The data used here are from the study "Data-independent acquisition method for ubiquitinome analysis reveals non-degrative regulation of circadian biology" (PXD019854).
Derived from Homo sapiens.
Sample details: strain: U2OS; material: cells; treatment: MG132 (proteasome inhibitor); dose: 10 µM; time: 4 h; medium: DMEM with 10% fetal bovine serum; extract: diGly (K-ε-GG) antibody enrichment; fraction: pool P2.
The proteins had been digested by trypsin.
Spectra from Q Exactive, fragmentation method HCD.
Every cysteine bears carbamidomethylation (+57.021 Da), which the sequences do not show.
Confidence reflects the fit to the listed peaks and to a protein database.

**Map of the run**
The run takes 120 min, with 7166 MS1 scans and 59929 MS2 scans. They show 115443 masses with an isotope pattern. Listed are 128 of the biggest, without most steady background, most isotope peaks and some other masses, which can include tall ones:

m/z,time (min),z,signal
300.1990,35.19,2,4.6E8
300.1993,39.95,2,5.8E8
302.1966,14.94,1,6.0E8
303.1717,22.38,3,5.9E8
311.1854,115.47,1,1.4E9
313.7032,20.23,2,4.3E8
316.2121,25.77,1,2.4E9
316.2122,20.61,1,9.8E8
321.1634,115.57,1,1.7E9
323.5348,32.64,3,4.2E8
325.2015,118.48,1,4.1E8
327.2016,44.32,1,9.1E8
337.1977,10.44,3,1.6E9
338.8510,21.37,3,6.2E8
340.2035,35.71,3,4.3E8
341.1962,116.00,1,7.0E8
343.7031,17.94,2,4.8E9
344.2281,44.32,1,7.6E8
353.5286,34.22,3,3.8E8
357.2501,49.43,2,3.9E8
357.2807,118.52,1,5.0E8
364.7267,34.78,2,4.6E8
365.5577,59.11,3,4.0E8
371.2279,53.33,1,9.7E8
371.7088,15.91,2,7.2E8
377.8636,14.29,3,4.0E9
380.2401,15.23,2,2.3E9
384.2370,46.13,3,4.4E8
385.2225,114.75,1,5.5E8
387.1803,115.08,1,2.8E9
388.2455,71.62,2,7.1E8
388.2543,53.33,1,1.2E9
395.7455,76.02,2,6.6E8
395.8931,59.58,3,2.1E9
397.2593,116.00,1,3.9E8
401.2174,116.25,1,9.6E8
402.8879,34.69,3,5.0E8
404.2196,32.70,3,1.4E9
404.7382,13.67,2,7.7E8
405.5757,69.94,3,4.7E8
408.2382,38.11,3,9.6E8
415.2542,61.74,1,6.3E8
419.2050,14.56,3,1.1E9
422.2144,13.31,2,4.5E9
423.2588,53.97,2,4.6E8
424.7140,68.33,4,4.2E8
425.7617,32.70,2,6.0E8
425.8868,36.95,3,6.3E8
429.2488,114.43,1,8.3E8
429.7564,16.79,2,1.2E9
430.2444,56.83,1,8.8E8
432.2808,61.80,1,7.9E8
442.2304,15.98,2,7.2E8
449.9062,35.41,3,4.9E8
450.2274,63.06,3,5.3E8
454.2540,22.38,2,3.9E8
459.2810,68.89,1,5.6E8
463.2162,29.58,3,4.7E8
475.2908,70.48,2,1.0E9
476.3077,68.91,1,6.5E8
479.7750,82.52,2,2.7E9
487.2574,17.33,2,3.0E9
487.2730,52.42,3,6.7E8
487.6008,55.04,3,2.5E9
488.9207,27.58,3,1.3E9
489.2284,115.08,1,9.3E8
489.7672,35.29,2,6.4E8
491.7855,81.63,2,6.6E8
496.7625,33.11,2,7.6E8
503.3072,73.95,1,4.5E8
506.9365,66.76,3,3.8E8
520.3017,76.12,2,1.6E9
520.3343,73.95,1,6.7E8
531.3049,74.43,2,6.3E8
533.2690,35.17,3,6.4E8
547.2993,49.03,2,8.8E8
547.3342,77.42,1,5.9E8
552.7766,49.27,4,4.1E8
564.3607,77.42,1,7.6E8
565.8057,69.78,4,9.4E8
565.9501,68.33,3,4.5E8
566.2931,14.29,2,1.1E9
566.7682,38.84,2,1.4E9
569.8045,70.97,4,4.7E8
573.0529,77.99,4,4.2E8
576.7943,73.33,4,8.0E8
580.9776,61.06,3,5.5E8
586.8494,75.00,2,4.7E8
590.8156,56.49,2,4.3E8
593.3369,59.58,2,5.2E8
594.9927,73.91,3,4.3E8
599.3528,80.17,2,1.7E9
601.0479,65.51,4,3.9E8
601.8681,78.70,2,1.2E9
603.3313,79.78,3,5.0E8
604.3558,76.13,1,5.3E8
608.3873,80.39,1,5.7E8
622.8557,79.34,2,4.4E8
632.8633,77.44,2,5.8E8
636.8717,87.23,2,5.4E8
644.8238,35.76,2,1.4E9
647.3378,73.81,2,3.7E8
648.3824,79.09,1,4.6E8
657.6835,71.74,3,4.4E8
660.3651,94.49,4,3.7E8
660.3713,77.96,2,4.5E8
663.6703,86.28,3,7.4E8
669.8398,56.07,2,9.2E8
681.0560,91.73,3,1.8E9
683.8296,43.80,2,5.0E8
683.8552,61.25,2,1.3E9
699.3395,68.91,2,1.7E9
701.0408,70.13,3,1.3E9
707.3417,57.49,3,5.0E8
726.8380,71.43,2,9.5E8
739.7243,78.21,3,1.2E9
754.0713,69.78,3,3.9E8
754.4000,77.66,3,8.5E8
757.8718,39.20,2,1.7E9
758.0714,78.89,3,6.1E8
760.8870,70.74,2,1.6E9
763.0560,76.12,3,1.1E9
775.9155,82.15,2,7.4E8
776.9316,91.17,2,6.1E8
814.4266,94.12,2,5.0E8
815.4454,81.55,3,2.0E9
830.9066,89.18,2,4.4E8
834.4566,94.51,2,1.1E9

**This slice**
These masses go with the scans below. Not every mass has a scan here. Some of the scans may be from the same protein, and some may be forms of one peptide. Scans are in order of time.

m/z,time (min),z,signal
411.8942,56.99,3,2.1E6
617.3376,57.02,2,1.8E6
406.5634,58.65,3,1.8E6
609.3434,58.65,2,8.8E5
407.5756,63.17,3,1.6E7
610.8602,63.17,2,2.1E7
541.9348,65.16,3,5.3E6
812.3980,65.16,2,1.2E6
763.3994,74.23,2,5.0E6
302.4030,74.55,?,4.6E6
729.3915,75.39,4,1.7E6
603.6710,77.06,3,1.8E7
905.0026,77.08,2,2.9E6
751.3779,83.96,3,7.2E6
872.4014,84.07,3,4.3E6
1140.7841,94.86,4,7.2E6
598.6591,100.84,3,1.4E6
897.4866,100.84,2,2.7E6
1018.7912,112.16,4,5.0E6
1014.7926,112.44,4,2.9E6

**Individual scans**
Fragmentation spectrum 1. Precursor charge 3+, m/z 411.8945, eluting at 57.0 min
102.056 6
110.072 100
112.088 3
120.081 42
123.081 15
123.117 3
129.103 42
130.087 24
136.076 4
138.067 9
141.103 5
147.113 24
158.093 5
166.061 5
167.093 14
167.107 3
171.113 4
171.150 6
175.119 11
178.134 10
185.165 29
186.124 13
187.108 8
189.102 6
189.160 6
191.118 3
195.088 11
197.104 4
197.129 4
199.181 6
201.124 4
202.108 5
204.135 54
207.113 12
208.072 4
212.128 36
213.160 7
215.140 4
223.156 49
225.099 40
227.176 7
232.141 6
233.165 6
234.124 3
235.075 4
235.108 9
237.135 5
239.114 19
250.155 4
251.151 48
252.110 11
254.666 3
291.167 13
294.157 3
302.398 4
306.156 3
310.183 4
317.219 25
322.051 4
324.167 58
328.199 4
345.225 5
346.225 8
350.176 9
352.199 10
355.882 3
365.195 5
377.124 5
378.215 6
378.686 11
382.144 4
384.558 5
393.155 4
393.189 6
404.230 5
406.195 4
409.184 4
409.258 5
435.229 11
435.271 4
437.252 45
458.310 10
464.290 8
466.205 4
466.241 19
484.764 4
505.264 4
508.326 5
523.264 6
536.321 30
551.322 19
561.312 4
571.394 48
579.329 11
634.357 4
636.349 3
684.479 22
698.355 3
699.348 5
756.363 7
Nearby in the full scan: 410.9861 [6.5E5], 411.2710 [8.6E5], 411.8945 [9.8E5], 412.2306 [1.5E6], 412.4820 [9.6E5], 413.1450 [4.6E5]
Matches: {"SHVLVM(ox)SFIGK": "high"}
Source protein: Serine/threonine-protein kinase RIO1 (RIOK1, Q9BRS2)
Explained peaks:
y1: 147.11
y2: 204.14
y3: 317.22
y4: 464.29
y5: 551.32
y6: 698.36
b2: 225.10
b3: 324.17
b4: 437.25
b5: 536.32
y1-H2O: 129.10
y1-NH3: 130.09
y2-H2O: 186.12
y2-NH3: 187.11
y6-CH4SO: 634.36
b3-H2O: 306.16
a2: 197.10
a4: 409.26
a5: 508.33
int. M(ox)SF: 382.14
immonium H: 110.07
immonium F: 120.08
Likely also present: HLLLLGR/2 at m/z 411.27, with y1 175.12, y2 232.14, b2 251.15, y3 345.23, y4 458.31, y5 571.39, y6 684.48

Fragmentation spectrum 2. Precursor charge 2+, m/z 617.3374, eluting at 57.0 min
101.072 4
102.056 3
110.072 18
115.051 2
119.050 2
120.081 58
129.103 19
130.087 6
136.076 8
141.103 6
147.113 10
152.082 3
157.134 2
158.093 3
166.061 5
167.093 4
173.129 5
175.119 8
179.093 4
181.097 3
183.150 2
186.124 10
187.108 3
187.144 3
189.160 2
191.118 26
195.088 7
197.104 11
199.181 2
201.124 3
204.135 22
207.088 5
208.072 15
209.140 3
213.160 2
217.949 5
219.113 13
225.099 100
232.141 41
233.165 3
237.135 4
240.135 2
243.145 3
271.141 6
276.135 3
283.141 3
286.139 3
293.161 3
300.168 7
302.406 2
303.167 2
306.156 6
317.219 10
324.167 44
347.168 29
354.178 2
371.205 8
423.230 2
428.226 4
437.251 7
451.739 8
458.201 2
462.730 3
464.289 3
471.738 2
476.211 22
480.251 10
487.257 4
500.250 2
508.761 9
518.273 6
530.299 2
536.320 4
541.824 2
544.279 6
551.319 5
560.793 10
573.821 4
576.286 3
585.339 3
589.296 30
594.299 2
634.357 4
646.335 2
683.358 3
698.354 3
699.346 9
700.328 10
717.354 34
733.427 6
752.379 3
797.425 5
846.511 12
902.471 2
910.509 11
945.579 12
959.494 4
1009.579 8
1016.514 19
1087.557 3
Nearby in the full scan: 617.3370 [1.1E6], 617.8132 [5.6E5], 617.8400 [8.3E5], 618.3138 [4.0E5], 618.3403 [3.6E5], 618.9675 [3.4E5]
The same neutral mass as scan 1, in a different charge state and at about the same time. Recurring here: scan 1's b4, b5, y1, y2, y3, y4, y5 and y6.
Matches: {"SHVLVM(ox)SFIGK": "high"}
Source protein: Serine/threonine-protein kinase RIO1 (RIOK1, Q9BRS2)
Explained peaks:
y1: 147.11
y2: 204.14
y3: 317.22
y4: 464.29
y5: 551.32
y6: 698.35
y7: 797.43
y8: 910.51
y9: 1009.58
y10(2+): 573.82
b2: 225.10
b3: 324.17
b4: 437.25
b5: 536.32
b6: 683.36
b10: 1087.56
b10(2+): 544.28
y1-H2O: 129.10
y1-NH3: 130.09
y2-H2O: 186.12
y2-NH3: 187.11
y6-CH4SO: 634.36
y7-CH4SO: 733.43
y8-CH4SO: 846.51
y9-CH4SO: 945.58
y10-CH4SO(2+): 541.82
b2-H2O: 207.09
b3-H2O: 306.16
b7-H2O: 752.38
a2: 197.10
parent-CH4SO(2+): 585.34
int. HV-CO: 209.14
int. VL: 213.16
int. HV: 237.14
immonium H: 110.07
immonium F: 120.08

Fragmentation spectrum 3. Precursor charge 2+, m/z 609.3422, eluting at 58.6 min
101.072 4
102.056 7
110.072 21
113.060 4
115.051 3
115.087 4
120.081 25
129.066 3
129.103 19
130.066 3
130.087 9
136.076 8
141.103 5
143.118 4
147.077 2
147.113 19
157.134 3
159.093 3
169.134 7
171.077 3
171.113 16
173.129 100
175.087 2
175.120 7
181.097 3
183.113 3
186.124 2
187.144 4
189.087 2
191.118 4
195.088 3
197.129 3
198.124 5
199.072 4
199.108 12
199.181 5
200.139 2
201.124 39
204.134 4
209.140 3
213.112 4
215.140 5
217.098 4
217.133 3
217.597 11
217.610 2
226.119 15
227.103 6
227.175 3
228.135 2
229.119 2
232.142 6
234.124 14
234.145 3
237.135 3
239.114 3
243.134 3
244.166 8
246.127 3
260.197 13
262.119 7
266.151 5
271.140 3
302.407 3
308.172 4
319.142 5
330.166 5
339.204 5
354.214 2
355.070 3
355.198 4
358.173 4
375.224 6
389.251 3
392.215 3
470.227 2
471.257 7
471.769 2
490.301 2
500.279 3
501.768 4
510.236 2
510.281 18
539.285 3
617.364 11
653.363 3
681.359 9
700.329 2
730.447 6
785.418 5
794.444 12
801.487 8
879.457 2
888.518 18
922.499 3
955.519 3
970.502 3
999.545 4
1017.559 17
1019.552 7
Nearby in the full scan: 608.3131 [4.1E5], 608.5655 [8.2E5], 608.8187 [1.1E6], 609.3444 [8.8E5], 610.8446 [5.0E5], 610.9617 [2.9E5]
Matches: {"SLESALK(gg)DLK": "high"}
Source protein: Actin-related protein 2/3 complex subunit 1B (ARPC1B, O15143)
Explained peaks:
y1: 147.11
y2: 260.20
y3: 375.22
y4: 617.36
y5: 730.45
y6: 801.49
y7: 888.52
y8: 1017.56
b2: 201.12
b3: 330.17
y1-H2O: 129.10
y1-NH3: 130.09
y8-H2O: 999.55
y8-H2O(2+): 500.28
b2-H2O: 183.11
b5-H2O: 470.23
a2: 173.13
int. LK(gg)D: 471.26
immonium E: 102.06

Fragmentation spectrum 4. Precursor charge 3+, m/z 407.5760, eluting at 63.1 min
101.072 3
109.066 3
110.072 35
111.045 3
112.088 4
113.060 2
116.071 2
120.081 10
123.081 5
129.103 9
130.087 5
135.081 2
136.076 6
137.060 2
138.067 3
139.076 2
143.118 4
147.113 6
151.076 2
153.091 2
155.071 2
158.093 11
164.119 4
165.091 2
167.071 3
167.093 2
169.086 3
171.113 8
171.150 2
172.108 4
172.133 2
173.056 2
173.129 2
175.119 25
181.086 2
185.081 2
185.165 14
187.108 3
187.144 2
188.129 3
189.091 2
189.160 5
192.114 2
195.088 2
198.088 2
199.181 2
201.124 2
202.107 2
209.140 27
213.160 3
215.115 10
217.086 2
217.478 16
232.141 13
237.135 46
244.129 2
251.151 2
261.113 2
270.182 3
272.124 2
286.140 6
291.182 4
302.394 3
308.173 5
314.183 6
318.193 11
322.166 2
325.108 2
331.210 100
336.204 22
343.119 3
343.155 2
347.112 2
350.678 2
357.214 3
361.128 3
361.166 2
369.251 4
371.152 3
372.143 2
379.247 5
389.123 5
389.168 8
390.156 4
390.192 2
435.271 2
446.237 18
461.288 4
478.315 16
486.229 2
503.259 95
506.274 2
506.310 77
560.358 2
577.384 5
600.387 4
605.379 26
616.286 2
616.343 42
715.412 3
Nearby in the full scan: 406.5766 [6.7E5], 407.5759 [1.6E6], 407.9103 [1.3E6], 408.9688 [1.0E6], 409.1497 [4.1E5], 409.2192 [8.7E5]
Matches: {"HVVAVVLGDVGR": "high"}
Source protein: Chitobiosyldiphosphodolichol beta-mannosyltransferase (ALG1, Q9BT22)
Explained peaks:
y1: 175.12
y2: 232.14
y3: 331.21
y4: 446.24
y5: 503.26
y6: 616.34
y7: 715.41
b2: 237.14
b3: 336.20
b5: 506.31
b6: 605.38
y1-NH3: 158.09
y2-NH3: 215.12
y3-NH3: 314.18
y5-NH3: 486.23
b3-H2O: 318.19
a2: 209.14
a5: 478.32
a6: 577.38
int. VA-CO: 143.12
int. VA: 171.11
int. GD: 173.06
int. VL-CO: 185.17
int. VL: 213.16
int. VVA: 270.18
int. GDV: 272.12
int. LGD: 286.14
int. VVAV: 369.25
immonium H: 110.07
immonium R-NH3: 112.09

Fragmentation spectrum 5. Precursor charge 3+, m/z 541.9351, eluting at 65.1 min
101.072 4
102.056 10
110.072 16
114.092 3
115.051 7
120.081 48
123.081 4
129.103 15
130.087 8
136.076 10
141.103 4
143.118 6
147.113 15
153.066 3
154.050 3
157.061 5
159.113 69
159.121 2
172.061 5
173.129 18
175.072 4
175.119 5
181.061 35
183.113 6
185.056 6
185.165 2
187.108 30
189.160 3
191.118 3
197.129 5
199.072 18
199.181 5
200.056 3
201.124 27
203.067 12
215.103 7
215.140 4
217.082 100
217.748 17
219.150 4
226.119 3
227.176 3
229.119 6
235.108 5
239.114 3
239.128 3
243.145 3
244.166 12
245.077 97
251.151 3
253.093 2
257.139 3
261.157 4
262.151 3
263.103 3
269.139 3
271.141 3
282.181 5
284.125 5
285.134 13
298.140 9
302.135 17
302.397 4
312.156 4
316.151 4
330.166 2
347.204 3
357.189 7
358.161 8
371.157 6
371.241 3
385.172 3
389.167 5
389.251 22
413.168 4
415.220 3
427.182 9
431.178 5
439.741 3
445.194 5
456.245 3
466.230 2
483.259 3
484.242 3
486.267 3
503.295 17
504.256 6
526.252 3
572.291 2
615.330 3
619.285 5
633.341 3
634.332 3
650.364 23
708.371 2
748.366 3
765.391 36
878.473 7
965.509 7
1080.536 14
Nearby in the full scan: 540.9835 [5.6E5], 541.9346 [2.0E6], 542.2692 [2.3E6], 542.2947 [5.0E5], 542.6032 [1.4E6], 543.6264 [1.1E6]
Matches: {"DEISVDSLDFNK(gg)K": "high"}
Source protein: Serine/threonine-protein phosphatase 2A 55 kDa regulatory subunit B alpha isoform (PPP2R2A, P63151) (or a close relative)
Explained peaks:
y1: 147.11
y2: 389.25
y3: 503.30
y4: 650.36
y5: 765.39
y6: 878.47
y6(2+): 439.74
y7: 965.51
y7(2+): 483.26
y8: 1080.54
b2: 245.08
b3: 358.16
b4: 445.19
y1-H2O: 129.10
y1-NH3: 130.09
y2-H2O: 371.24
y3-NH3: 486.27
y4-NH3: 633.34
y5-NH3: 748.37
b4-H2O: 427.18
b5-H2O: 526.25
a2: 217.08
a3: 330.17
int. SV-CO: 159.11
int. IS-CO: 173.13
int. DS-CO: 175.07
int. IS-H2O: 183.11
int. DS-H2O: 185.06
int. SV: 187.11
int. IS: 201.12
int. DS: 203.07
int. VD: 215.10
int. LD: 229.12
int. DF-CO: 235.11
int. DF: 263.10
int. SVD-H2O: 284.13
int. DSL-H2O: 298.14
int. SVD: 302.14
int. DSL: 316.15
int. NK(gg): 357.19
int. SVDS: 389.17
int. ISVD: 415.22
int. DSLD: 431.18
int. FNK(gg): 504.26
int. DFNK(gg): 619.29
immonium E: 102.06
immonium F: 120.08

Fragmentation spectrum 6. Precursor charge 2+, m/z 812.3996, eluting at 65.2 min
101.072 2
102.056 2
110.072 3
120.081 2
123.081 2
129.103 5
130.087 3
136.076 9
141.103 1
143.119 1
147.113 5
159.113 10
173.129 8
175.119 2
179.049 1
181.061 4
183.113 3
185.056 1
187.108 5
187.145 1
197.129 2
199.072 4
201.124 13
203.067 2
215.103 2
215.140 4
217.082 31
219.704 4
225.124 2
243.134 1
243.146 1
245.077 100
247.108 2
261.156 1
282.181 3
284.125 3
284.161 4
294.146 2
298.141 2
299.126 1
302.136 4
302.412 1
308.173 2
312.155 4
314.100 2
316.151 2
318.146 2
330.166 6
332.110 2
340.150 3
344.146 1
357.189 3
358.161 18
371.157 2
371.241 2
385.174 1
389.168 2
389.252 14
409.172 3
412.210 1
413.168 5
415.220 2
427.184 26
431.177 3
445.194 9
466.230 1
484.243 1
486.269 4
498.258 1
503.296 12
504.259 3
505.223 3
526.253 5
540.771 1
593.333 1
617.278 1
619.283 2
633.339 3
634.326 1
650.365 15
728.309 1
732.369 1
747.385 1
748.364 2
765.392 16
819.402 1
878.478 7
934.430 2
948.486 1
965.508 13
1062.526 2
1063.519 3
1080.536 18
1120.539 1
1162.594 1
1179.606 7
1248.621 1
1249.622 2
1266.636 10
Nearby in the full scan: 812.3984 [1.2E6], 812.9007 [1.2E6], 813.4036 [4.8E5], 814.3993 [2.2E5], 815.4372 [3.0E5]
Same neutral mass as scan 5, in a different charge state and at about the same time. Recurring here: scan 5's y1, y2, y3, y4, y5, y6, y7 and y8.
Matches: {"DEISVDSLDFNK(gg)K": "high"}
Source protein: Serine/threonine-protein phosphatase 2A 55 kDa regulatory subunit B alpha isoform (PPP2R2A, P63151) (or a close relative)
Explained peaks:
y1: 147.11
y2: 389.25
y3: 503.30
y4: 650.37
y5: 765.39
y6: 878.48
y7: 965.51
y8: 1080.54
y8(2+): 540.77
y9: 1179.61
y10: 1266.64
b2: 245.08
b3: 358.16
b4: 445.19
y1-H2O: 129.10
y1-NH3: 130.09
y2-H2O: 371.24
y3-NH3: 486.27
y4-NH3: 633.34
y5-H2O: 747.39
y5-NH3: 748.36
y7-NH3: 948.49
y8-H2O: 1062.53
y10-H2O: 1248.62
y10-NH3: 1249.62
b3-H2O: 340.15
b4-H2O: 427.18
b5-H2O: 526.25
b7-H2O: 728.31
a2: 217.08
a3: 330.17
int. SV-CO: 159.11
int. IS-CO: 173.13
int. IS-H2O: 183.11
int. DS-H2O: 185.06
int. SV: 187.11
int. IS: 201.12
int. DS: 203.07
int. VD: 215.10
int. EI-CO: 215.14
int. EI-H2O: 225.12
int. EI: 243.13
int. SVD-H2O: 284.13
int. DSL-H2O: 298.14
int. SVD: 302.14
int. DSL: 316.15
int. NK(gg): 357.19
int. SVDS: 389.17
int. ISVD: 415.22
int. DSLD: 431.18
int. FNK(gg): 504.26
int. DFNK(gg): 619.28
immonium E: 102.06
immonium F: 120.08

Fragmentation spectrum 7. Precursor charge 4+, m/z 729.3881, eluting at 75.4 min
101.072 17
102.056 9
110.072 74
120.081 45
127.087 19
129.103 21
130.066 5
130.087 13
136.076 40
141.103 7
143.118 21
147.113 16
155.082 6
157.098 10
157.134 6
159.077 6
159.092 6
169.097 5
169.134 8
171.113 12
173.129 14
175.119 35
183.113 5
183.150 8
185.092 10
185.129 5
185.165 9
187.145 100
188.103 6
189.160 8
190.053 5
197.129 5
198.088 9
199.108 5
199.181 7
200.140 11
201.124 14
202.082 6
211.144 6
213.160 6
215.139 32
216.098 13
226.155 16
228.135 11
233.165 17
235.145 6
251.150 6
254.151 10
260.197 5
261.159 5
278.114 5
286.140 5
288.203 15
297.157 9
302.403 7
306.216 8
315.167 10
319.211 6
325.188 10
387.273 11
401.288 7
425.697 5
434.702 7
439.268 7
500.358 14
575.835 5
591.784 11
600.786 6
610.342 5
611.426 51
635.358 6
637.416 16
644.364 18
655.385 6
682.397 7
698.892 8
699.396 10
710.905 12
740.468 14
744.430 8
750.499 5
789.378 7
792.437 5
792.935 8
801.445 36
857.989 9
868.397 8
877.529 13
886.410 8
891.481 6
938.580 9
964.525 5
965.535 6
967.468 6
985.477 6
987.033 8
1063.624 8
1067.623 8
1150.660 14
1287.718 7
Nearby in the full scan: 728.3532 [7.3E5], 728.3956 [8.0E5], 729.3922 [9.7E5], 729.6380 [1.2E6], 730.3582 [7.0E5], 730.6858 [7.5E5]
Matches: {"SPFNHTTTVNTINSIHSSVHEPLLIR": "high"}
Source protein: Leucine-rich repeat-containing protein 4C (LRRC4C, Q9HCJ2)
Explained peaks:
y1: 175.12
y2: 288.20
y3: 401.29
y5: 611.43
y5(2+): 306.22
y6: 740.47
y7: 877.53
y7(2+): 439.27
y9: 1063.62
y10: 1150.66
y10(2+): 575.84
y11: 1287.72
y11(2+): 644.36
y13(2+): 744.43
y14(2+): 801.45
y15(2+): 857.99
y17(2+): 965.54
b2: 185.09
b8: 886.41
b9: 985.48
b11(2+): 600.79
y11-H2O(2+): 635.36
y14-H2O(2+): 792.44
y14-NH3(2+): 792.94
b8-H2O: 868.40
b8-H2O(2+): 434.70
b9-H2O: 967.47
b11-H2O(2+): 591.78
a2: 157.10
int. TVN-H2O: 297.16
int. TVN: 315.17
immonium E: 102.06
immonium H: 110.07
immonium F: 120.08

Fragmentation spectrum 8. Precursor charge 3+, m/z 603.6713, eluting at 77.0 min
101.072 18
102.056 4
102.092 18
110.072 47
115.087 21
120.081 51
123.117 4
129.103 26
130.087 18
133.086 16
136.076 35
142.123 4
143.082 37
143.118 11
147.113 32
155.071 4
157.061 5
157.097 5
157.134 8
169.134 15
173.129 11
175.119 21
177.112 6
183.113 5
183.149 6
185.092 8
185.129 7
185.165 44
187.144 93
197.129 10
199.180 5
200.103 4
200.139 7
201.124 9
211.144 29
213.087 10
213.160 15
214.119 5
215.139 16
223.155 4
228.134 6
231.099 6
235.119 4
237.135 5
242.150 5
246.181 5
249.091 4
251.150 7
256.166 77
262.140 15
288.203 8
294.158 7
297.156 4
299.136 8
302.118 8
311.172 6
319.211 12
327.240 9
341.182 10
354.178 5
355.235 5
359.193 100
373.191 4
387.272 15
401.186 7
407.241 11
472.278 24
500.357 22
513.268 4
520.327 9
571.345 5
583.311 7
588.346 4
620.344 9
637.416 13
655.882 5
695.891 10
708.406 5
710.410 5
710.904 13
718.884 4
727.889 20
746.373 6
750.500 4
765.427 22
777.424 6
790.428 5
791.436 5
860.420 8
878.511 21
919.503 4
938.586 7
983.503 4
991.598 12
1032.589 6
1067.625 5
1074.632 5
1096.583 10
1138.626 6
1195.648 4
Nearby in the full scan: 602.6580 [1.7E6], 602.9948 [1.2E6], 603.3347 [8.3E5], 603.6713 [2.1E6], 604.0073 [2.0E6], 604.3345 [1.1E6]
Matches: {"AALVGGTTM(ox)IIGHVLPDK": "high"}
Source protein: Dihydropyrimidinase-related protein 5 (DPYSL5, Q9BPU6)
Explained peaks:
y1: 147.11
y2: 262.14
y3: 359.19
y4: 472.28
y5: 571.35
y6: 708.41
y7: 765.43
y8: 878.51
y9: 991.60
y10: 1138.63
y11(2+): 620.34
y14(2+): 727.89
y15(2+): 777.42
b2: 143.08
b3: 256.17
b4: 355.24
y1-H2O: 129.10
y1-NH3: 130.09
y3-H2O: 341.18
y10-CH4SO: 1074.63
y11-CH4SO(2+): 588.35
y14-CH4SO(2+): 695.89
y14-H2O(2+): 718.88
a2: 115.09
a4: 327.24
int. VGG: 214.12
int. GHV: 294.16
int. IGHV: 407.24
immonium H: 110.07

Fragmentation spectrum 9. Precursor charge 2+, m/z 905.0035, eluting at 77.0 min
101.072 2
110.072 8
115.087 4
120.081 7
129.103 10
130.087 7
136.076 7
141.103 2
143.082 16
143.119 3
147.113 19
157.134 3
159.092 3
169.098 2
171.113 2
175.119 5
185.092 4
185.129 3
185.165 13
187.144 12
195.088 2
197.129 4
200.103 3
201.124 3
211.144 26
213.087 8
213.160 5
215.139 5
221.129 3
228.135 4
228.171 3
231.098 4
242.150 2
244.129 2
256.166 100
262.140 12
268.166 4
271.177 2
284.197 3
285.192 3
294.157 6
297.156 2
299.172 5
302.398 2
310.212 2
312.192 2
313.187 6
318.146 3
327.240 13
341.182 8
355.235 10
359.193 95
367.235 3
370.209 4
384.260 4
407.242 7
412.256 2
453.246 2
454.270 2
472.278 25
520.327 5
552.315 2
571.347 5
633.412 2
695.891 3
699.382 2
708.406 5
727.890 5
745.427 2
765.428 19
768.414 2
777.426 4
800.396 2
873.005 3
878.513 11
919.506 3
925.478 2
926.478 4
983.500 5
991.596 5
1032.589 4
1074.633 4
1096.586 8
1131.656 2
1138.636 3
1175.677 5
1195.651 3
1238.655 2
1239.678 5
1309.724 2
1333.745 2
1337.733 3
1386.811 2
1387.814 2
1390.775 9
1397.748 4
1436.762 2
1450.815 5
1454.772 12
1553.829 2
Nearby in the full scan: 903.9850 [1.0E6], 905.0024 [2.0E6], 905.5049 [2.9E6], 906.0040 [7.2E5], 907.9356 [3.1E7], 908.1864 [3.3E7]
Same neutral mass as scan 8, in a different charge state and at about the same time. The peaks in common include that scan's y5, y6, y7, y8, y9, y10, y14(2+) and y15(2+).
Matches: {"AALVGGTTM(ox)IIGHVLPDK": "high"}
Source protein: Dihydropyrimidinase-related protein 5 (DPYSL5, Q9BPU6)
Explained peaks:
y1: 147.11
y2: 262.14
y3: 359.19
y4: 472.28
y5: 571.35
y6: 708.41
y7: 765.43
y8: 878.51
y9: 991.60
y10: 1138.64
y11: 1239.68
y13: 1397.75
y13(2+): 699.38
y14: 1454.77
y14(2+): 727.89
y15: 1553.83
y15(2+): 777.43
b2: 143.08
b3: 256.17
b4: 355.24
b5: 412.26
b13: 1238.66
b14: 1337.73
b15: 1450.82
y1-H2O: 129.10
y1-NH3: 130.09
y2-H2O: 244.13
y3-H2O: 341.18
y4-H2O: 454.27
y10-CH4SO: 1074.63
y11-CH4SO: 1175.68
y13-CH4SO: 1333.75
y14-CH4SO: 1390.78
y14-H2O: 1436.76
y14-CH4SO(2+): 695.89
y15-CH4SO(2+): 745.43
y15-H2O(2+): 768.41
b7-H2O: 552.32
b9-H2O: 800.40
b15-CH4SO: 1386.81
a2: 115.09
a3: 228.17
a4: 327.24
a5: 384.26
parent-CH4SO(2+): 873.01
int. IG-CO: 143.12
int. AL-CO: 157.13
int. IG: 171.11
int. PD-CO: 185.09
int. AL: 185.13
int. LV-CO: 185.17
int. GH: 195.09
int. LP: 211.14
int. PD: 213.09
int. LV: 213.16
int. ALV: 284.20
int. GHV: 294.16
int. VLP: 310.21
int. IGHV: 407.24
immonium H: 110.07
b15-CH4SO 13C: 1387.81

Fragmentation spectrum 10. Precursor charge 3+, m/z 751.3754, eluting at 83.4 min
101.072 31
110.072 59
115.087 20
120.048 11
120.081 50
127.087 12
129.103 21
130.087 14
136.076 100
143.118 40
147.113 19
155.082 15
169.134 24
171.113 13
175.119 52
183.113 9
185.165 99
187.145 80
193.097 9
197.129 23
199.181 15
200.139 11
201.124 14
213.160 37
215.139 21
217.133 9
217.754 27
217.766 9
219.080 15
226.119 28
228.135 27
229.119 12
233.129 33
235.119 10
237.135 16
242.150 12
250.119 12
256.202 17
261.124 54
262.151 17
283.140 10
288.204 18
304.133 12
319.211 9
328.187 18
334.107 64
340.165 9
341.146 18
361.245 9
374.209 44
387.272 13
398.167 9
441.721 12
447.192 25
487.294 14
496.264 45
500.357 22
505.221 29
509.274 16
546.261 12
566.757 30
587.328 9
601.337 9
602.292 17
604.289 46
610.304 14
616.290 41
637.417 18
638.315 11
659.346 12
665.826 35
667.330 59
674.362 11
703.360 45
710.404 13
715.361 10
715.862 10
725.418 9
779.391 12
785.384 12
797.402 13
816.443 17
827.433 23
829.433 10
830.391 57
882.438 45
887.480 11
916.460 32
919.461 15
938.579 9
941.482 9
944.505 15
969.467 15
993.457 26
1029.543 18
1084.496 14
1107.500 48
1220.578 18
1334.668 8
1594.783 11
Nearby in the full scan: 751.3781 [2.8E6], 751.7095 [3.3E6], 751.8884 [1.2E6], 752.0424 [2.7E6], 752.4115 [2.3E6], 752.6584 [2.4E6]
Matches: {"VLDAM(ox)LPYLINYYGNPHSR": "high"}
Source protein: Cysteine desulfurase (NFS1, Q9Y697)
Explained peaks:
y1: 175.12
y2: 262.15
y4: 496.26
y5: 610.30
y6: 667.33
y7: 830.39
y8: 993.46
y9: 1107.50
y10: 1220.58
y13(2+): 797.40
b2: 213.16
b3: 328.19
b5: 546.26
b6: 659.35
b8: 919.46
a2: 185.17
int. DAM(ox): 334.11
int. LPY: 374.21
int. LDAM(ox): 447.19
int. LPYL: 487.29
int. PYLIN: 601.34
immonium H: 110.07
immonium Y: 136.08

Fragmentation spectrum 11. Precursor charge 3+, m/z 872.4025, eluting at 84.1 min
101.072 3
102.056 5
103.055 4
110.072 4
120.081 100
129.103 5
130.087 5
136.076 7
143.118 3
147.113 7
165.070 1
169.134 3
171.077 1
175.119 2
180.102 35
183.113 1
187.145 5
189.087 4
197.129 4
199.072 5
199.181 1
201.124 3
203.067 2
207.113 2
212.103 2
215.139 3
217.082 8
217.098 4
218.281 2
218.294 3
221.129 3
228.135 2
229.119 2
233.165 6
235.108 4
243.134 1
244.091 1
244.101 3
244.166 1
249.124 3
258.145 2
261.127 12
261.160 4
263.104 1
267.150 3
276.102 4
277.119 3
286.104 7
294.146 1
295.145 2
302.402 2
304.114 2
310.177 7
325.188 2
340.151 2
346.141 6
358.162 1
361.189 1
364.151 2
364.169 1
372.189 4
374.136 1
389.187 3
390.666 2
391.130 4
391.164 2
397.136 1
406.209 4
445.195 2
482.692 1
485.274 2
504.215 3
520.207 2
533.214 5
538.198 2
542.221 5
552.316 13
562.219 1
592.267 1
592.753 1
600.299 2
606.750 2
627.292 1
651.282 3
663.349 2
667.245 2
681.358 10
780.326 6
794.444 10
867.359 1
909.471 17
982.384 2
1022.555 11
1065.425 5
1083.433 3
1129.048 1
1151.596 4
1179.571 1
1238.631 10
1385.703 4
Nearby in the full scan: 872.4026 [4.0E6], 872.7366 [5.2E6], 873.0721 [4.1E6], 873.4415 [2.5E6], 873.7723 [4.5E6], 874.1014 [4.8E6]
Matches: {"IM(ox)QDFESDTFFSEIDLEK(gg)YK": "high"}
Source protein: Dihydrofolate reductase 2, mitochondrial (DHFR2, Q86XF0)
Explained peaks:
y1: 147.11
y2: 310.18
y3: 552.32
y4: 681.36
y5: 794.44
y6: 909.47
y7: 1022.56
y8: 1151.60
y9: 1238.63
y10: 1385.70
b2: 261.13
b3: 389.19
b4: 504.22
b5: 651.28
b6: 780.33
b7: 867.36
b8: 982.38
b9: 1083.43
y1-H2O: 129.10
y1-NH3: 130.09
y4-H2O: 663.35
b2-CH4SO: 197.13
b3-CH4SO: 325.19
b9-H2O: 1065.43
a3: 361.19
int. ES-CO: 189.09
int. ES-H2O: 199.07
int. ID-CO: 201.12
int. SD: 203.07
int. FS-CO: 207.11
int. EI-CO: 215.14
int. ES: 217.08
int. FS-H2O: 217.10
int. TF-CO: 221.13
int. ID: 229.12
int. FS: 235.11
int. EI: 243.13
int. QD: 244.09
int. TF: 249.12
int. DF: 263.10
int. FF-CO: 267.15
int. M(ox)Q: 276.10
int. FE: 277.12
int. SDT-H2O: 286.10
int. FF: 295.15
int. SDT: 304.11
int. EID-H2O: 340.15
int. FES-H2O: 346.14
int. EID: 358.16
int. FES: 364.15
int. EK(gg): 372.19
int. M(ox)QD: 391.13
int. QDF: 391.16
int. K(gg)Y: 406.21
int. SEID: 445.20
int. LEK(gg): 485.27
int. QDFE: 520.21
int. M(ox)QDF: 538.20
int. DLEK(gg): 600.30
immonium Q: 101.07
immonium E: 102.06
immonium F: 120.08
immonium Y: 136.08

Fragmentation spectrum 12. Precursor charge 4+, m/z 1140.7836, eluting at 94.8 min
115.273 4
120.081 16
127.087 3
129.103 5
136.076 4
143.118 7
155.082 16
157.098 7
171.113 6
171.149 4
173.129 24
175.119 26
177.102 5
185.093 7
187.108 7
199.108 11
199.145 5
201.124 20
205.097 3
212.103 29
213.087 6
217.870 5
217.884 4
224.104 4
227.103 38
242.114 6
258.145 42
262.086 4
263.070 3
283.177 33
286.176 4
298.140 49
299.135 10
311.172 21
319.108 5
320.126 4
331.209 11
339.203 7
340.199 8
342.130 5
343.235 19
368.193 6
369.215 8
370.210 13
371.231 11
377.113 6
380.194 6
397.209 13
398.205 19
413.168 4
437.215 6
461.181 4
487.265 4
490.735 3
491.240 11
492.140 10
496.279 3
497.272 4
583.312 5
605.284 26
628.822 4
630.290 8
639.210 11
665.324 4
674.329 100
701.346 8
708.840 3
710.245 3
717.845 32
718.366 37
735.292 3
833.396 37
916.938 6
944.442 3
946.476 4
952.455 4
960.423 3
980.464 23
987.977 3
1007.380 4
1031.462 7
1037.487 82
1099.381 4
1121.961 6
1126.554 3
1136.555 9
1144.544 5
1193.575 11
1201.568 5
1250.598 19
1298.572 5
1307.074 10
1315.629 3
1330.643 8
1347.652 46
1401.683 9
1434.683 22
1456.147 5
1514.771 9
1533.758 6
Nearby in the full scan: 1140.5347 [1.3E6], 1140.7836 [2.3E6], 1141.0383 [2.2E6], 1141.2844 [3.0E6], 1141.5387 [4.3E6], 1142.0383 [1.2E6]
Matches: no peptide assigned

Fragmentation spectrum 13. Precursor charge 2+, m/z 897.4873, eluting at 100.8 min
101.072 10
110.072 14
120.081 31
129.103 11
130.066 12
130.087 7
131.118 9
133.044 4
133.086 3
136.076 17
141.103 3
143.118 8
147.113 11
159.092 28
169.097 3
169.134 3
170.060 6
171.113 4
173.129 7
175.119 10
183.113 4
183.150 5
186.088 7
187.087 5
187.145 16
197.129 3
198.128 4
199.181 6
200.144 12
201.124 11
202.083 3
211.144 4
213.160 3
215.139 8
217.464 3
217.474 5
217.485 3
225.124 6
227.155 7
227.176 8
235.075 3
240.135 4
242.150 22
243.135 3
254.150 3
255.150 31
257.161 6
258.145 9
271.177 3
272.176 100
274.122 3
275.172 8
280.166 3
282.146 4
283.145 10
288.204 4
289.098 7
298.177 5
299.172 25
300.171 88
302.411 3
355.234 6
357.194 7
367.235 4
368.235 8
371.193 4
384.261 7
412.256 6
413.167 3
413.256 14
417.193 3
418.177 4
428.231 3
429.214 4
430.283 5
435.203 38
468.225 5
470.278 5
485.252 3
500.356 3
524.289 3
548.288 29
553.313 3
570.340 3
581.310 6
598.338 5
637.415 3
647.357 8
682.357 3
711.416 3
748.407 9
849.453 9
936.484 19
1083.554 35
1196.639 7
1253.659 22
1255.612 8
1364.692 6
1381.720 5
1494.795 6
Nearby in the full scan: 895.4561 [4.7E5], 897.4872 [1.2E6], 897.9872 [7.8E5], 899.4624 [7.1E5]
Matches: {"WLLQGIFSTTVLCQK": "high"}
Source protein: Large neutral amino acids transporter small subunit 1 (SLC7A5, Q01650)
Explained peaks:
y1: 147.11
y2: 275.17
y3: 435.20
y4: 548.29
y5: 647.36
y6: 748.41
y7: 849.45
y8: 936.48
y9: 1083.55
y10: 1196.64
y11: 1253.66
y12: 1381.72
y13: 1494.80
b2: 300.17
b3: 413.26
b5: 598.34
b6: 711.42
y1-H2O: 129.10
y1-NH3: 130.09
y2-H2O: 257.16
y2-NH3: 258.15
y3-H2O: 417.19
y3-NH3: 418.18
y12-NH3: 1364.69
y12-H2O(2+): 682.36
b4-NH3: 524.29
b5-NH3: 581.31
a2: 272.18
a5: 570.34
int. GI-CO: 143.12
int. GI: 171.11
int. TV-CO: 173.13
int. TV-H2O: 183.11
int. QG: 186.09
int. LL-CO: 199.18
int. TV: 201.12
int. VL: 213.16
int. LL: 227.18
int. LQ: 242.15
int. LC: 274.12
int. CQ: 289.10
int. LQG: 299.17
int. LLQ: 355.23
int. LLQG: 412.26
immonium Q: 101.07
immonium F: 120.08
immonium C(cam): 133.04
immonium W: 159.09

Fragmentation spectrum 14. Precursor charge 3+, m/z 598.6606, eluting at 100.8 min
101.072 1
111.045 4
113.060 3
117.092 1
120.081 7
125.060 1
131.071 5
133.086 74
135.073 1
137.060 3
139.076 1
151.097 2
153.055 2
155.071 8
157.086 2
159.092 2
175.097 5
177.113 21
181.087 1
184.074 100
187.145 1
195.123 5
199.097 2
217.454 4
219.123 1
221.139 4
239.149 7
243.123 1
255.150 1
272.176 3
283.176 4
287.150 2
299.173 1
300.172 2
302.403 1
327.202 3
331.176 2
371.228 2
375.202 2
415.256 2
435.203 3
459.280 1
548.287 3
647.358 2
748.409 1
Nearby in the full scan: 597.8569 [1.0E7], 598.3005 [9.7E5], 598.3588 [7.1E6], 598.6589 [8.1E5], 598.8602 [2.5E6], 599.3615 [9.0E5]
The same neutral mass as scan 13, in a different charge state and at about the same time. Recurring here: scan 13's b2, y3, y4, y5 and y6.
Matches: {"WLLQGIFSTTVLCQK": "fairly high"}
Source protein: Large neutral amino acids transporter small subunit 1 (SLC7A5, Q01650)
Explained peaks:
y3: 435.20
y4: 548.29
y5: 647.36
y6: 748.41
b2: 300.17
a2: 272.18
immonium Q: 101.07
immonium F: 120.08
immonium W: 159.09

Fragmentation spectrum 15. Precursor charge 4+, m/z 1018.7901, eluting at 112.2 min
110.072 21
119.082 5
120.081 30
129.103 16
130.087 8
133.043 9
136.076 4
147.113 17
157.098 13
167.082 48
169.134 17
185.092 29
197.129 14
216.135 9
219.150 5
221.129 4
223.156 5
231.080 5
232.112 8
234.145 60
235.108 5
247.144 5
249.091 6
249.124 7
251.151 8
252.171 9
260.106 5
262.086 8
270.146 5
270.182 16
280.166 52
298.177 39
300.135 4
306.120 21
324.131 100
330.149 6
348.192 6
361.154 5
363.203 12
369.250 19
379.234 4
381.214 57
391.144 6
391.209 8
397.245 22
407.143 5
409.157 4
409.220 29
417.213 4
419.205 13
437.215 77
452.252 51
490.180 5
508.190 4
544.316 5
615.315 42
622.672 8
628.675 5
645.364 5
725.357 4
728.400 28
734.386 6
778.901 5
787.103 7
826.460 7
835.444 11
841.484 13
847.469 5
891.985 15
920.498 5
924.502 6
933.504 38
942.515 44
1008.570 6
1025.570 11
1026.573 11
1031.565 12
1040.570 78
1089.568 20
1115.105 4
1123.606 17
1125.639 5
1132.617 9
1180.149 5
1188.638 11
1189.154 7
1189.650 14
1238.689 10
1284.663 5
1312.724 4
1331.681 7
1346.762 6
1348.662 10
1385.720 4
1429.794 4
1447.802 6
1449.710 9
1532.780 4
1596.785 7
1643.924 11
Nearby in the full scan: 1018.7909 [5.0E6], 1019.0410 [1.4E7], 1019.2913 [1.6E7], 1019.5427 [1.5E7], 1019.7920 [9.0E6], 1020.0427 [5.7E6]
Matches: {"EGHLPSILSM(ox)IHPQLLTPVPSLVFTCVM(ox)TLLYAFSK": "high"}
Source protein: Large neutral amino acids transporter small subunit 1 (SLC7A5, Q01650)
Explained peaks:
y1: 147.11
y2: 234.15
y3: 381.21
y4: 452.25
y5: 615.32
y6: 728.40
y7: 841.48
y9: 1089.57
y10: 1188.64
y11: 1348.66
y12: 1449.71
y12(2+): 725.36
y13: 1596.79
b3: 324.13
b4: 437.22
b7: 734.39
b8: 847.47
b12: 1331.68
b14(2+): 778.90
b15(2+): 835.44
b16(2+): 891.99
b17(3+): 628.68
b19(2+): 1040.57
b21(2+): 1132.62
b22(2+): 1189.15
b23(2+): 1238.69
y1-H2O: 129.10
y1-NH3: 130.09
y2-H2O: 216.14
y3-H2O: 363.20
y9-CH4SO: 1025.57
y11-CH4SO: 1284.66
y12-CH4SO: 1385.72
y13-CH4SO: 1532.78
b3-H2O: 306.12
b4-H2O: 419.21
b17-H2O(2+): 933.50
b19-H2O(2+): 1031.57
b21-H2O(2+): 1123.61
b22-H2O(2+): 1180.15
a4: 409.22
int. PS-CO: 157.10
int. PS-H2O: 167.08
int. PV-CO: 169.13
int. PS: 185.09
int. PV: 197.13
int. VF-CO: 219.15
int. FT-CO: 221.13
int. HL-CO: 223.16
int. M(ox)T-H2O: 231.08
int. CV-CO: 232.11
int. YA: 235.11
int. VF: 247.14
int. M(ox)T: 249.09
int. FT: 249.12
int. HL: 251.15
int. CV: 260.11
int. TC: 262.09
int. LPS-H2O: 280.17
int. LPS: 298.18
int. VFT: 348.19
int. TCV: 361.15
int. FTC-H2O: 391.14
int. VPSL: 397.25
int. CVM(ox): 407.14
int. FTC: 409.16
int. TCVM(ox): 508.19
int. PSLVF: 544.32
int. PSLVFT: 645.36
immonium H: 110.07
immonium F: 120.08
immonium C(cam): 133.04
immonium Y: 136.08
y9-CH4SO 13C: 1026.57
b22(2+) 13C: 1189.65

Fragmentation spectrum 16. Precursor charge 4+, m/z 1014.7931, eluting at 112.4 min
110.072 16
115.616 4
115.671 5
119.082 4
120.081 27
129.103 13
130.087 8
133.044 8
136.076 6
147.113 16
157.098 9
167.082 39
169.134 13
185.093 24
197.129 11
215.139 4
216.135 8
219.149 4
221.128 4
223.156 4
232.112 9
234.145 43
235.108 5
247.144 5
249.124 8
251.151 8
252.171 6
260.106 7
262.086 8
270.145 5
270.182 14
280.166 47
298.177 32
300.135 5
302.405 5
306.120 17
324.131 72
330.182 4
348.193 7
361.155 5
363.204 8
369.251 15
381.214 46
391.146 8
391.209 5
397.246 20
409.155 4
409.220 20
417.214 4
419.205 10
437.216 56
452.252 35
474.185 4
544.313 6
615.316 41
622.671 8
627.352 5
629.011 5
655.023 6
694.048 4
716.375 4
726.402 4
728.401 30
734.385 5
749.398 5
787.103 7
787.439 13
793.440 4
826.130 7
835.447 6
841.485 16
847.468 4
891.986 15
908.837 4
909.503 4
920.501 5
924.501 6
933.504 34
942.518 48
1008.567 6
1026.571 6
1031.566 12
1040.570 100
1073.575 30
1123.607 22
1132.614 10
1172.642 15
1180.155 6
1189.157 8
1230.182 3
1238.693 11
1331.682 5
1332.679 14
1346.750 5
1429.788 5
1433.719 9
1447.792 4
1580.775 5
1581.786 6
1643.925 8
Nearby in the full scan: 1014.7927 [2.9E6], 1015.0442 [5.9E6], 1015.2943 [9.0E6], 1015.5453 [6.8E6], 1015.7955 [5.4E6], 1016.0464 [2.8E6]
Against scan 15, the neutral mass is about 15.99 Da lighter. The peaks in common include scan 15's b23(2+), y1, y2, y3, y4, y5, y6 and y7. Shifted by that mass: that scan's y9 to 1073.58, y10 to 1172.64, y11 to 1332.68, y12 to 1433.72.
Matches: {"EGHLPSILSM(ox)IHPQLLTPVPSLVFTCVMTLLYAFSK": "high"}
Source protein: Large neutral amino acids transporter small subunit 1 (SLC7A5, Q01650)
Explained peaks:
y1: 147.11
y2: 234.15
y3: 381.21
y4: 452.25
y5: 615.32
y6: 728.40
y7: 841.49
y9: 1073.58
y10: 1172.64
y11: 1332.68
y12: 1433.72
b3: 324.13
b4: 437.22
b7: 734.39
b8: 847.47
b12: 1331.68
b15(2+): 835.45
b16(2+): 891.99
b19(2+): 1040.57
b19(3+): 694.05
b20(3+): 726.40
b21(2+): 1132.61
b22(2+): 1189.16
b23(2+): 1238.69
b23(3+): 826.13
b25(3+): 908.84
y1-H2O: 129.10
y1-NH3: 130.09
y2-H2O: 216.14
y3-H2O: 363.20
b3-H2O: 306.12
b4-H2O: 419.21
b7-H2O: 716.38
b17-H2O(2+): 933.50
b19-H2O(2+): 1031.57
b21-H2O(2+): 1123.61
b22-H2O(2+): 1180.16
b23-NH3(2+): 1230.18
a4: 409.22
int. PS-CO: 157.10
int. PS-H2O: 167.08
int. PV-CO: 169.13
int. PS: 185.09
int. PV: 197.13
int. LT: 215.14
int. VF-CO: 219.15
int. FT-CO: 221.13
int. HL-CO: 223.16
int. CV-CO: 232.11
int. YA: 235.11
int. VF: 247.14
int. FT: 249.12
int. HL: 251.15
int. CV: 260.11
int. TC: 262.09
int. LPS-H2O: 280.17
int. LPS: 298.18
int. VFT-H2O: 330.18
int. VFT: 348.19
int. TCV: 361.16
int. CVM: 391.15
int. VPSL: 397.25
int. FTC: 409.16
int. PSLVF: 544.31
immonium H: 110.07
immonium F: 120.08
immonium C(cam): 133.04
immonium Y: 136.08

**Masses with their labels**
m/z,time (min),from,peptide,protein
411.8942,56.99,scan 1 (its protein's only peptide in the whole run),SHVLVM(ox)SFIGK,RIOK1 (rests on one peptide)
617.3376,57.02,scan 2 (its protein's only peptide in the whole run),SHVLVM(ox)SFIGK,RIOK1 (rests on one peptide)
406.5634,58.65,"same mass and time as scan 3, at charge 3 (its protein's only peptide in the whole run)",SLESALK(gg)DLK,ARPC1B (rests on one peptide)
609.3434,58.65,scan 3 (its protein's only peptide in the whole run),SLESALK(gg)DLK,ARPC1B (rests on one peptide)
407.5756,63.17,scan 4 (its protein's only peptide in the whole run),HVVAVVLGDVGR,ALG1 (rests on one peptide)
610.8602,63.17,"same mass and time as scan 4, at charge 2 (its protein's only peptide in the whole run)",HVVAVVLGDVGR,ALG1 (rests on one peptide)
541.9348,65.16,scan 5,DEISVDSLDFNK(gg)K,PPP2R2A (or a close relative)
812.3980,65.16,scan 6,DEISVDSLDFNK(gg)K,PPP2R2A (or a close relative)
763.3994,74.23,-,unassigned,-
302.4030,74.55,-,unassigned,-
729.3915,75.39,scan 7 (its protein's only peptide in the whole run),SPFNHTTTVNTINSIHSSVHEPLLIR,LRRC4C (rests on one peptide)
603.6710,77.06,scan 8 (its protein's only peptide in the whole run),AALVGGTTM(ox)IIGHVLPDK,DPYSL5 (rests on one peptide)
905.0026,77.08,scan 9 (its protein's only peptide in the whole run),AALVGGTTM(ox)IIGHVLPDK,DPYSL5 (rests on one peptide)
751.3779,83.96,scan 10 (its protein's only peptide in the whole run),VLDAM(ox)LPYLINYYGNPHSR,NFS1 (rests on one peptide)
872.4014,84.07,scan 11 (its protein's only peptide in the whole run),IM(ox)QDFESDTFFSEIDLEK(gg)YK,DHFR2 (rests on one peptide)
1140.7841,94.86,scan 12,unassigned,-
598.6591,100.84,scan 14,WLLQGIFSTTVLCQK,SLC7A5
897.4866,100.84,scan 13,WLLQGIFSTTVLCQK,SLC7A5
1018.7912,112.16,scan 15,EGHLPSILSM(ox)IHPQLLTPVPSLVFTCVM(ox)TLLYAFSK,SLC7A5
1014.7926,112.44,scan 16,EGHLPSILSM(ox)IHPQLLTPVPSLVFTCVMTLLYAFSK,SLC7A5

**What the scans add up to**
- Scans 13, 14, 15 and 16: 2 peptides of Large neutral amino acids transporter small subunit 1 (SLC7A5, Q01650). These scans cover residues 356-391 and 484-498 of its 507 residues.